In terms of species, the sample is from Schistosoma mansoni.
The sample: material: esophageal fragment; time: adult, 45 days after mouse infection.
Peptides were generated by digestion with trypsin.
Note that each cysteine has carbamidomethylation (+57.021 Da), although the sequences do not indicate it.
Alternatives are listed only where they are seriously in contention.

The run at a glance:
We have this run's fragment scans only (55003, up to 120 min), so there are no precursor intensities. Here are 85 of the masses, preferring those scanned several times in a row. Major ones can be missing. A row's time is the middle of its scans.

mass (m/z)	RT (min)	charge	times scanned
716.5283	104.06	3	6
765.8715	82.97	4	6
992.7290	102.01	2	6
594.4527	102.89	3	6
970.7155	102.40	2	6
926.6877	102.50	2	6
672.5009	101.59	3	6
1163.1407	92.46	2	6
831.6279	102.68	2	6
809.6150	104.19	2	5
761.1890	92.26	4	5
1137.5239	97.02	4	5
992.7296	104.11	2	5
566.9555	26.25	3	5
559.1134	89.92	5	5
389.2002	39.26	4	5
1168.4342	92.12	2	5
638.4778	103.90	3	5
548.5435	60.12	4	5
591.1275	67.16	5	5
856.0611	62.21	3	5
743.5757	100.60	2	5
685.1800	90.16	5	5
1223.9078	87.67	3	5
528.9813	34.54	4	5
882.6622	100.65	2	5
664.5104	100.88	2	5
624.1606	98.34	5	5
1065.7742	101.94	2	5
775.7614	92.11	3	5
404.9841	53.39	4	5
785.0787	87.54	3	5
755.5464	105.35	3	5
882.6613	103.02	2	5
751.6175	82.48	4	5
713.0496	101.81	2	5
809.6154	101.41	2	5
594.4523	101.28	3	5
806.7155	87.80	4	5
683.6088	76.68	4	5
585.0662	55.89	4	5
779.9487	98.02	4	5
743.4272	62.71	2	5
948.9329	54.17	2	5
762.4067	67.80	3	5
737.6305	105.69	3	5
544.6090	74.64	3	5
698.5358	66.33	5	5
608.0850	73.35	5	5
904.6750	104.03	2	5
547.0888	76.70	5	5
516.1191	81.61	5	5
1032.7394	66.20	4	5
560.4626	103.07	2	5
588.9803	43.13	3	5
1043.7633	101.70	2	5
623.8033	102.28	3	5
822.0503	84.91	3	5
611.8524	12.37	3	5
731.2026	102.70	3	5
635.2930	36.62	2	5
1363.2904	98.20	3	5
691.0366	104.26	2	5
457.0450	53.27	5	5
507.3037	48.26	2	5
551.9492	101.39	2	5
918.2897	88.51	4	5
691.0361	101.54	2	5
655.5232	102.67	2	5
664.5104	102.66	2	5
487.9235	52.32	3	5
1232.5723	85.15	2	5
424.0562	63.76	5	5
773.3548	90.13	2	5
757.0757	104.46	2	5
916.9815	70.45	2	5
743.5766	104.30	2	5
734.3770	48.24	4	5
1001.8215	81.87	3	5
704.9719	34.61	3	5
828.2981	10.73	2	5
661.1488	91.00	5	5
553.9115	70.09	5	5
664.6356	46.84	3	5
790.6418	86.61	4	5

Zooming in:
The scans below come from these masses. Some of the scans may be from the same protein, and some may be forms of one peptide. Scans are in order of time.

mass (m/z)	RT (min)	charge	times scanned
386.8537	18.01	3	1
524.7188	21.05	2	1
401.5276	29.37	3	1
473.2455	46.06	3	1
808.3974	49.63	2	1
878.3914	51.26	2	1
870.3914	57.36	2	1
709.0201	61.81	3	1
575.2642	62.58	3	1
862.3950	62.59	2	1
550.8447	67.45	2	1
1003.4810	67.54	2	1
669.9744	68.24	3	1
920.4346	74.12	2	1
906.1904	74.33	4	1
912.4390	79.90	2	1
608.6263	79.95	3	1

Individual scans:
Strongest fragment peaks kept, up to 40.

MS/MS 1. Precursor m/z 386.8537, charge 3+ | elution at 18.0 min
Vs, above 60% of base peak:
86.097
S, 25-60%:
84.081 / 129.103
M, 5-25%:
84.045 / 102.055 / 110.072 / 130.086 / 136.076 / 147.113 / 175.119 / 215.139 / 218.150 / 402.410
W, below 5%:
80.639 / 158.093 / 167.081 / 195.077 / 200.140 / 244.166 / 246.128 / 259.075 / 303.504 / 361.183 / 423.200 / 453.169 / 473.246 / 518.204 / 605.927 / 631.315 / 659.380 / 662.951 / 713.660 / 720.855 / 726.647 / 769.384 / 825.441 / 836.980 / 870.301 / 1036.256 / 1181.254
Assignments: no ion series assigned
Peptide matches: not identified

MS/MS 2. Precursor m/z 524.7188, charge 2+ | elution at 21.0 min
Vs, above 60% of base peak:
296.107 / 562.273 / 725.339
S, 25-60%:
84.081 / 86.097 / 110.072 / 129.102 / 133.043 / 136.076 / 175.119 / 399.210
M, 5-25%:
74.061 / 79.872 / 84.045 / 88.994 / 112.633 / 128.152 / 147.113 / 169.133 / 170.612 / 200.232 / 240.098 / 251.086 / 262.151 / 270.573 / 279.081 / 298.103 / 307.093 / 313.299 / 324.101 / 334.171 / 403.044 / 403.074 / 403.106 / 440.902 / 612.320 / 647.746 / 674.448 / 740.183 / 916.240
Assignments:
ion	m/z
y1 +R	175.119
y2 +S	262.151
y3 +H	399.210
y4 +Y	562.273
y5 +Y	725.339
b2 +CY	324.101
a1	133.043
a2	296.107
Imm-H	110.072
Imm-Y	136.076
Peptide matches: {"CYYYHSR": "very strong, 99%"}

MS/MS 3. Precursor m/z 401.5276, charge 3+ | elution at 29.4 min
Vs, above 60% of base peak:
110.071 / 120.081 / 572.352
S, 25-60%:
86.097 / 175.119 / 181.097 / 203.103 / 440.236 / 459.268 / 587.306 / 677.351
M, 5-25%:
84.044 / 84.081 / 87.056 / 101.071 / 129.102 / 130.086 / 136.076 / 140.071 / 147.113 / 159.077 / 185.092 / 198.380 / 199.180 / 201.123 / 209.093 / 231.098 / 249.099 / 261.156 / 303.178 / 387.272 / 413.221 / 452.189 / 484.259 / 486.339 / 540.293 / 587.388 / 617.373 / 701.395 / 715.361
Assignments:
ion	m/z
y1 +R	175.119
y2 +Q	303.178
y3 +H	440.236
y4 +F	587.306
y5 +Q	715.361
b2-18	209.093
Imm-E-18	84.044
Imm-N	87.056
Imm-Q	101.071
Imm-H	110.071
Imm-F	120.081
Peptide matches: {"EPFNQFHQR": "very strong, 99%"}

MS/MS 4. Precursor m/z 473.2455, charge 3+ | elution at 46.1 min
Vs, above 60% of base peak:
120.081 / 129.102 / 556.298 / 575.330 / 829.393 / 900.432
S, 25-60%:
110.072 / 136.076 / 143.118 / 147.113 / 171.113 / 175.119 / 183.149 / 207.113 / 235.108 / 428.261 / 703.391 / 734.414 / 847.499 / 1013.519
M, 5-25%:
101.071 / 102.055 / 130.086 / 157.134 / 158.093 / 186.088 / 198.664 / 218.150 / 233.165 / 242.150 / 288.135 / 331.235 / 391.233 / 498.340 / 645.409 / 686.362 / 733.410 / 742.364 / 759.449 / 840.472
Assignments:
ion	m/z
y1 +R	175.119
y4 +PFH	556.298
y6 +GE	742.364
y7 +S	829.393
y8 +A	900.432
y9 +L	1013.519
b2 +VA	171.113
y1-17	158.093
a2	143.118
Imm-E	102.055
Imm-H	110.072
Imm-F	120.081
Peptide matches: {"VASFLASGEPFHR": "very strong, 99%"}

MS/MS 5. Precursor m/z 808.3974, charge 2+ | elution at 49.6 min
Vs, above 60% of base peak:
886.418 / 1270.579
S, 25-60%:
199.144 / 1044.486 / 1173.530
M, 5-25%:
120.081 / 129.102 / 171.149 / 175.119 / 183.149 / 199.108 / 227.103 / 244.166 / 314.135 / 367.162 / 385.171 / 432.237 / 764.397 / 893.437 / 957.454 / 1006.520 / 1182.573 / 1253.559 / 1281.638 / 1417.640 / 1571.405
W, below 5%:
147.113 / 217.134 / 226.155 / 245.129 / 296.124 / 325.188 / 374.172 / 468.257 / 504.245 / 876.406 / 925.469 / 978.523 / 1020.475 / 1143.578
Assignments:
ion	m/z
y1 +R	175.119
y3 +WA	432.237
y7	886.418
y8 +A	957.454
y9 +S	1044.486
y10 +E	1173.530
y11 +P	1270.579
y12 +F	1417.640
b2 +VV	199.144
y11-17	1253.559
a2	171.149
internal-PE-28	199.108
internal-FP-28	217.134
internal-PE	227.103
internal-FP	245.129
internal-PES-18	296.124
internal-PES	314.135
internal-FPE	374.172
internal-PESA	385.171
Imm-F	120.081
Peptide matches: {"VVFPESAPNNEWAR": "very strong, 99%"}

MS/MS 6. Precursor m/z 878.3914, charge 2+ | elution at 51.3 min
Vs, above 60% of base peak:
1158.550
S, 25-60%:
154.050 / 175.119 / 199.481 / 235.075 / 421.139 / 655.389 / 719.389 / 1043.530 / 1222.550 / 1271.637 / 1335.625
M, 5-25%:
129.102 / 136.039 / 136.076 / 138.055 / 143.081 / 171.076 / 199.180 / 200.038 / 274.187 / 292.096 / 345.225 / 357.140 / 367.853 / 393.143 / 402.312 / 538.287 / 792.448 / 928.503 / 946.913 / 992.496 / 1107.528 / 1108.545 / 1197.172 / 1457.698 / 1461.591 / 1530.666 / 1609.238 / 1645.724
Assignments:
ion	m/z
y1 +R	175.119
y2 +V	274.187
y3 +A	345.225
y6 +NM[+15.9949]L	719.389
y8 +CI	992.496
y9 +D	1107.528
y10 +D	1222.550
y11 +I	1335.625
b2 +SM[+15.9949]	235.075
b3 +G	292.096
b4 +E	421.139
y6-64	655.389
y8-64	928.503
y9-64	1043.530
y10-64	1158.550
y11-64	1271.637
y13-64	1457.698
b2-64	171.076
b4-64	357.140
a4	393.143
Peptide matches: {"SM[+15.9949]GEIDDCINM[+15.9949]LAVR": "very strong, 99%"}

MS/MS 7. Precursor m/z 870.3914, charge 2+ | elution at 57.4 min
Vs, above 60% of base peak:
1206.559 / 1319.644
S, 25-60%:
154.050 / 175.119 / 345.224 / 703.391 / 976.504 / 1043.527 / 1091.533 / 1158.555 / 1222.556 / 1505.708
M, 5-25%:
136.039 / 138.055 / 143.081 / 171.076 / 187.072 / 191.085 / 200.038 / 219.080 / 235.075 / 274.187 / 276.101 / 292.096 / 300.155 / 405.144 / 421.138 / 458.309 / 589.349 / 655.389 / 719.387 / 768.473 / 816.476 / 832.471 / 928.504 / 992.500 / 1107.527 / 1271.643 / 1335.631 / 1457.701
Relative to scan 6, this peptide measures about 16.00 Da lighter. Recurring here: that scan's b2, b3, b4, y1, y2 and y3. Moved by the same mass: that scan's y6 to 703.391, y8 to 976.504, y9 to 1091.533, y10 to 1206.559, y11 to 1319.644.
Assignments:
ion	m/z
y1 +R	175.119
y2 +V	274.187
y3 +A	345.224
y4 +L	458.309
y5 +M	589.349
y6 +N	703.391
y7 +I	816.476
y8 +C	976.504
y9 +D	1091.533
y10 +D	1206.559
y11 +I	1319.644
y13 +GE	1505.708
b2 +SM[+15.9949]	235.075
b3 +G	292.096
b4 +E	421.138
b2-64	171.076
internal-GE	187.072
internal-GEI	300.155
Peptide matches: {"SM[+15.9949]GEIDDCINMLAVR": "very strong, 99%"}

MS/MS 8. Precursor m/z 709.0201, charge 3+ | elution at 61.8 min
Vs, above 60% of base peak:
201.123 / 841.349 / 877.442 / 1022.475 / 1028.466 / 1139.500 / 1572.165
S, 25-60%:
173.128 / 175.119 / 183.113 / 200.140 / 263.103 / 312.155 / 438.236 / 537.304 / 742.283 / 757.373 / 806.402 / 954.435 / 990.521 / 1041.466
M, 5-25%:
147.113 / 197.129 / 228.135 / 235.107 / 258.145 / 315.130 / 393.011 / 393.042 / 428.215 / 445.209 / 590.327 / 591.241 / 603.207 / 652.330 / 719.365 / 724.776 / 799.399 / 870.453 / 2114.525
Assignments:
ion	m/z
y1 +K	147.113
y3 +YQ	438.236
y4 +V	537.304
y5 +D	652.330
y6 +F	799.399
y9 +GGD	1028.466
b2 +VT	201.123
b7	757.373
b8 +L	870.453
y2-17	258.145
y10-17	1139.500
b2-18	183.113
b3-18	312.155
a2	173.128
internal-VQ-28	200.140
internal-VQ	228.135
internal-DF-28	235.107
internal-DF	263.103
internal-ADQ	315.130
internal-LADQ	428.215
Peptide matches: {"VTELADQLVQGGDFDVYQK": "very strong, 99%"}

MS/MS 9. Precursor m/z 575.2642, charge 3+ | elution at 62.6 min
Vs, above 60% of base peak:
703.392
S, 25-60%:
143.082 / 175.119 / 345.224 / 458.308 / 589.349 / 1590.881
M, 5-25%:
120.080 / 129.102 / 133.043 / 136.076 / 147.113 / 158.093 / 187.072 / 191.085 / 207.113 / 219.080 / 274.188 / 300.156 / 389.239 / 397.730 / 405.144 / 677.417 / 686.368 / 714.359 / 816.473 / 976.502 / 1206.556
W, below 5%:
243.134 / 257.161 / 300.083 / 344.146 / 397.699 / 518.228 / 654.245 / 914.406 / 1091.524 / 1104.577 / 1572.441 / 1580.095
Compared with scan 7, this peptide measures about 16.00 Da lighter. The peaks in common include scan 7's y3, y4, y5, y6, y7, y8, y9 and y10. Moved by the same mass: that scan's b2 to 219.080, b4 to 405.144.
Assignments:
ion	m/z
y1 +R	175.119
y2 +V	274.188
y3 +A	345.224
y4 +L	458.308
y5 +M	589.349
y6 +N	703.392
y7 +I	816.473
y8 +C	976.502
y9 +D	1091.524
y10 +D	1206.556
b2 +SM	219.080
b4 +GE	405.144
b5 +I	518.228
y1-17	158.093
y2-17	257.161
y6-17	686.368
a2	191.085
internal-GE	187.072
internal-EI	243.134
internal-GEI	300.156
internal-IDD	344.146
Imm-C(cam)	133.043
Peptide matches: {"SMGEIDDCINMLAVR": "very strong, 99%"}

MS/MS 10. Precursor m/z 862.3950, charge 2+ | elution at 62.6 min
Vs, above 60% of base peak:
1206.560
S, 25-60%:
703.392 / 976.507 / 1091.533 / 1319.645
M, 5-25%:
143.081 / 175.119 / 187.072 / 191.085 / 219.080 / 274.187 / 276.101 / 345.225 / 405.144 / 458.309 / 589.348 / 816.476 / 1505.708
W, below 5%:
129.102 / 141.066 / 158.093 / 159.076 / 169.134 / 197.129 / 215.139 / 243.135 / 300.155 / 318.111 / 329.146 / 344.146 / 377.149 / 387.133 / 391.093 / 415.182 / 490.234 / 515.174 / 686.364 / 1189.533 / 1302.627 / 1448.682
The same neutral mass as scan 9, in a different charge state and at about the same time. Recurring here: that scan's y3, y4, y5, y6, y7, y8, y9 and y10.
Assignments:
ion	m/z
y1 +R	175.119
y2 +V	274.187
y3 +A	345.225
y4 +L	458.309
y5 +M	589.348
y6 +N	703.392
y7 +I	816.476
y8 +C	976.507
y9 +D	1091.533
y10 +D	1206.560
y11 +I	1319.645
y12 +E	1448.682
y13 +G	1505.708
b2 +SM	219.080
b3 +G	276.101
b4 +E	405.144
y1-17	158.093
y6-17	686.364
y10-17	1189.533
y11-17	1302.627
b4-18	387.133
a2	191.085
a4	377.149
internal-GE-28	159.076
internal-GE	187.072
internal-EI-28	215.139
internal-EI	243.135
internal-GEI	300.155
internal-MGE	318.111
internal-IDD	344.146
internal-DDC	391.093
internal-GEID	415.182
Peptide matches: {"SMGEIDDCINMLAVR": "very strong, 99%"}

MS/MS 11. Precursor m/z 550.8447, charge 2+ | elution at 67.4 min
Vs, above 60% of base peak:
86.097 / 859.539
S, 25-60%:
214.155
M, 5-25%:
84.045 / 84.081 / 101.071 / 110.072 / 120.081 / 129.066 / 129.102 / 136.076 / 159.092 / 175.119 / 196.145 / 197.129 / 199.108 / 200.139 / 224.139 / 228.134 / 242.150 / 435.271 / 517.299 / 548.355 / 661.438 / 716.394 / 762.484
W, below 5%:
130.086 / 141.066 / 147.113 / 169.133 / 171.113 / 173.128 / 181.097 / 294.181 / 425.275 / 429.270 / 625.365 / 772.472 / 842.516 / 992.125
Assignments:
ion	m/z
y1 +R	175.119
y3 +LF	435.271
y4 +I	548.355
y5 +L	661.438
y6 +T	762.484
y7 +P	859.539
b2 +QL	242.150
y7-17	842.516
b2-18	224.139
a1	101.071
a2	214.155
internal-PT-28	171.113
internal-PT-18	181.097
internal-PT	199.108
internal-LPTL	425.275
Imm-Q-17	84.045
Imm-L/I	86.097
Imm-F	120.081
Peptide matches: {"QLPTLILFR": "very strong, 99%"}

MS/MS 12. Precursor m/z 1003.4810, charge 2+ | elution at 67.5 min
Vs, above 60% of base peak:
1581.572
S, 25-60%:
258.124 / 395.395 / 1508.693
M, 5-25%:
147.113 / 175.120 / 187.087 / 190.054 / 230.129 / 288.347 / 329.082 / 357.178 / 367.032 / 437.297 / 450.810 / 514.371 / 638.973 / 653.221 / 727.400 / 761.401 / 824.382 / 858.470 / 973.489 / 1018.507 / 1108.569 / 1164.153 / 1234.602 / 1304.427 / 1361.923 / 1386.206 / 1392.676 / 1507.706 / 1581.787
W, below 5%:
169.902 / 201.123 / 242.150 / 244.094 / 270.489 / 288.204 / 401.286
Assignments:
ion	m/z
y1 +R	175.120
y2 +I	288.204
y3 +L	401.286
y4 +I	514.371
y7 +NDN[+0.9840]	858.470
y8 +D	973.489
y10 +FN	1234.602
y12 +GT	1392.676
y13 +D	1507.706
b2 +AW	258.124
y6-17	727.400
a2	230.129
internal-LQD	357.178
Peptide matches: {"AWLQDGTFNDNDN[+0.9840]ILIR": "moderate, 75%", "AWLQDGTFNDN[+0.9840]DNILIR": "very weak, 20%"}
Same sequence; the site is what is uncertain.

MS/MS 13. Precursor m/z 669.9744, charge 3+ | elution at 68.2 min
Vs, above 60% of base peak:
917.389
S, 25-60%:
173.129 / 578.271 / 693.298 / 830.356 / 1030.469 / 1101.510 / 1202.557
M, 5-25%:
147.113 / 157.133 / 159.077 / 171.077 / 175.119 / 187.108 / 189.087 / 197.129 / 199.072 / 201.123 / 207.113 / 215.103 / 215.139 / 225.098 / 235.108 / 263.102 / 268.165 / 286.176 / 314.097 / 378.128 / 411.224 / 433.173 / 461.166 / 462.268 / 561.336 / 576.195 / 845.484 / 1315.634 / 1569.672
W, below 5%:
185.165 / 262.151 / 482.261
Assignments:
ion	m/z
y1 +R	175.119
y2 +S	262.151
y5 +MAN	578.271
y6 +D	693.298
y7 +H	830.356
y8 +S	917.389
y9 +L	1030.469
y10 +A	1101.510
y11 +T	1202.557
b2-18	199.072
b3-18	314.097
b4-18	461.166
b5-18	576.195
a2	189.087
internal-LS-28	173.129
internal-DV-28	187.108
internal-LT-18	197.129
internal-LS	201.123
internal-DV	215.103
internal-LT	215.139
internal-SH	225.098
internal-DF-28	235.108
internal-DF	263.102
internal-LTA-18	268.165
internal-LTA	286.176
internal-DFD	378.128
Peptide matches: {"ESDFDVLTALSHDMANSR": "very strong, 99%"}

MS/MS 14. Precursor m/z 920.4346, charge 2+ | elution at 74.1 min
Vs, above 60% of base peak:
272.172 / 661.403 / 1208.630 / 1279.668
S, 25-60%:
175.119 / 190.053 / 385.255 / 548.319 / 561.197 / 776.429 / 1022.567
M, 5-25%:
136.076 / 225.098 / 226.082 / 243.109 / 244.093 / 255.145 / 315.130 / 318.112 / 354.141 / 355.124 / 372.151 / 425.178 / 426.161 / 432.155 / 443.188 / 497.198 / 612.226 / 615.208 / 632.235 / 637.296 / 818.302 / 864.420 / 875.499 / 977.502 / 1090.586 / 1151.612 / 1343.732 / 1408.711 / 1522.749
Assignments:
ion	m/z
y1 +R	175.119
y2 +P	272.172
y3 +I	385.255
y4 +Y	548.319
y5 +I	661.403
y6 +D	776.429
y7 +V	875.499
y8 +F	1022.567
y9 +E	1151.612
y10 +G	1208.630
y11 +A	1279.668
y12 +E	1408.711
y13 +N	1522.749
b1 +[+42.0106]-M[+15.9949]	190.053
b2 +Q	318.112
b3 +N	432.155
b4 +E	561.197
b5 +A	632.235
b7 +GE	818.302
y2-17	255.145
b4-64	497.198
b5-17	615.208
internal-NE-18	226.082
internal-QN	243.109
internal-NE	244.093
internal-NEA	315.130
internal-QNE-18	354.141
internal-QNE	372.151
internal-QNEA	443.188
Imm-Y	136.076
Peptide matches: {"[+42.0106]-M[+15.9949]QNEAGEFVDIYIPR": "very strong, 99%"}

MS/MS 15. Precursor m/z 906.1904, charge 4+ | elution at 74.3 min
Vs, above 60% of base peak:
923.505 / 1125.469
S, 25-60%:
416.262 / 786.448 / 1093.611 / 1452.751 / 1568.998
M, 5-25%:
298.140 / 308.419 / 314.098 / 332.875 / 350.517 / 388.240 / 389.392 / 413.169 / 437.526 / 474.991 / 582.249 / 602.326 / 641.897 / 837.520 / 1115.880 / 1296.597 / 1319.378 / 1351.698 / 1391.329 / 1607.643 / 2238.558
Assignments:
ion	m/z
y3 +QLR	416.262
y5 +AD	602.326
y7 +AI	786.448
y8 +H	923.505
y10 +AV	1093.611
y13 +GNS	1351.698
y14 +T	1452.751
b9	1125.469
b14-17	1607.643
internal-PAE	298.140
internal-PAED	413.169
Peptide matches: {"YVYQMSHDTPAEDSVISFVTGNSAVHAIADQLR": "strong, 90%"}

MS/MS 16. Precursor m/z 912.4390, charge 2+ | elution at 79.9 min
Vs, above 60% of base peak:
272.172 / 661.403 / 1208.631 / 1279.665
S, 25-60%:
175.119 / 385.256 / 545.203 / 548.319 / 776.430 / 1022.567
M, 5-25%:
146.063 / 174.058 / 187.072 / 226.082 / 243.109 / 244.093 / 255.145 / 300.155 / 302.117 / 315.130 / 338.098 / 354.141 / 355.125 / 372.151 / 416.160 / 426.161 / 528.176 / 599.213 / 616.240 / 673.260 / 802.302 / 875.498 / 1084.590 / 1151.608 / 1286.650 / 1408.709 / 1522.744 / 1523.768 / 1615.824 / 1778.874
Against scan 14, the neutral mass is about 15.99 Da lighter. The peaks in common include scan 14's y6, y7, y8, y9, y10, y11, y12 and y13. Moved by the same mass: that scan's b1 to 174.058, b2 to 302.117, b3 to 416.160, b4 to 545.203, b5 to 616.240.
Assignments:
ion	m/z
y1 +R	175.119
y2 +P	272.172
y3 +I	385.256
y4 +Y	548.319
y5 +I	661.403
y6 +D	776.430
y7 +V	875.498
y8 +F	1022.567
y9 +E	1151.608
y10 +G	1208.631
y11 +A	1279.665
y12 +E	1408.709
y13 +N	1522.744
b1 +[+42.0106]-M	174.058
b2 +Q	302.117
b3 +N	416.160
b4 +E	545.203
b5 +A	616.240
b6 +G	673.260
b7 +E	802.302
y2-17	255.145
b4-17	528.176
b5-17	599.213
a1	146.063
internal-GE	187.072
internal-NE-18	226.082
internal-QN	243.109
internal-NE	244.093
internal-NEA	315.130
internal-QNE-18	354.141
internal-QNE	372.151
Peptide matches: {"[+42.0106]-MQNEAGEFVDIYIPR": "very strong, 99%"}

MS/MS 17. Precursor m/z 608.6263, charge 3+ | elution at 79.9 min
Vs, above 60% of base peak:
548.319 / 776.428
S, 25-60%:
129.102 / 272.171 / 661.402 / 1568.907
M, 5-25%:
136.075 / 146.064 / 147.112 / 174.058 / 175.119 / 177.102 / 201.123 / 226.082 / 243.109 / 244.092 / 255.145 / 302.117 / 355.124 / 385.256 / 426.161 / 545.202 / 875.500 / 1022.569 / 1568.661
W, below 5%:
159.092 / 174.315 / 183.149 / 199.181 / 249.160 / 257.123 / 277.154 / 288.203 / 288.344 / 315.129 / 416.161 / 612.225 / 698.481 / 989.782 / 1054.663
The same neutral mass as scan 16, at another charge and at about the same time. The peaks in common include that scan's y1, y2, y3, y4, y5, y6, y7 and y8.
Assignments:
ion	m/z
y1 +R	175.119
y2 +P	272.171
y3 +I	385.256
y4 +Y	548.319
y5 +I	661.402
y6 +D	776.428
y7 +V	875.500
y8 +F	1022.569
b1 +[+42.0106]-M	174.058
b2 +Q	302.117
b3 +N	416.161
b4 +E	545.202
y2-17	255.145
a1	146.064
internal-NE-18	226.082
internal-QN	243.109
internal-NE	244.092
internal-IY-28	249.160
internal-IY	277.154
internal-NEA	315.129
Imm-Y	136.075
Peptide matches: {"[+42.0106]-MQNEAGEFVDIYIPR": "very strong, 99%"}

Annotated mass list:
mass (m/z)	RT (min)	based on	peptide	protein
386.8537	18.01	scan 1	unknown	-
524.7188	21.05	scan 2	CYYYHSR	26S proteasome regulatory subunit RPN3 (G4LV41)
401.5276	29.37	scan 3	EPFNQFHQR	26S proteasome regulatory subunit RPN3 (G4LV41)
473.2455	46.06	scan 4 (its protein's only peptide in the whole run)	VASFLASGEPFHR	PH domain-containing protein (G4VMK5) (rests on one peptide)
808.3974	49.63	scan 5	VVFPESAPNNEWAR	26S proteasome regulatory subunit RPN3 (G4LV41)
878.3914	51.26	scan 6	SM[+15.9949]GEIDDCINM[+15.9949]LAVR	40S ribosomal protein S21 (G4VQS2)
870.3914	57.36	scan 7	SM[+15.9949]GEIDDCINMLAVR	40S ribosomal protein S21 (G4VQS2)
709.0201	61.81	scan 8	VTELADQLVQGGDFDVYQK	GYF domain-containing protein (A0A3Q0KJR8)
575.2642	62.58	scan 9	SMGEIDDCINMLAVR	40S ribosomal protein S21 (G4VQS2)
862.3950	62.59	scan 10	SMGEIDDCINMLAVR	40S ribosomal protein S21 (G4VQS2)
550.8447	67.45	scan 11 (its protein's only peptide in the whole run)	QLPTLILFR	Protein disulfide-isomerase (G4VCI6) (rests on one peptide)
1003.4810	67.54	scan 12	AWLQDGTFNDNDN[+0.9840]ILIR (site uncertain)	GYF domain-containing protein (A0A3Q0KJR8)
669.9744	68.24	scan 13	ESDFDVLTALSHDMANSR	5'-AMP-activated protein kinase subunit beta-1 (A0A7D3V6C7)
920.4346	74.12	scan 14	[+42.0106]-M[+15.9949]QNEAGEFVDIYIPR	40S ribosomal protein S21 (G4VQS2)
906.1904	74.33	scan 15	YVYQMSHDTPAEDSVISFVTGNSAVHAIADQLR	5'-AMP-activated protein kinase subunit beta-1 (A0A7D3V6C7)
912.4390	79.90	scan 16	[+42.0106]-MQNEAGEFVDIYIPR	40S ribosomal protein S21 (G4VQS2)
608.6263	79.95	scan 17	[+42.0106]-MQNEAGEFVDIYIPR	40S ribosomal protein S21 (G4VQS2)

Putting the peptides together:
- Scans 2, 3 and 5: 3 peptides of 26S proteasome regulatory subunit RPN3 (G4LV41). These scans cover residues 72-78, 136-149 and 333-341 of its 396 residues.
- Scans 6, 7, 9, 10, 14, 16 and 17: 2 peptides of 40S ribosomal protein S21 (G4VQS2). These scans cover residues 1-15 and 62-76 of its 90 residues.
- Scans 8 and 12: 2 peptides of GYF domain-containing protein (A0A3Q0KJR8). These scans cover residues 196-214 and 298-314 of its 335 residues.
- Scans 13 and 15: 2 peptides of 5'-AMP-activated protein kinase subunit beta-1 (A0A7D3V6C7). These scans cover residues 28-60 and 176-193 of its 346 residues.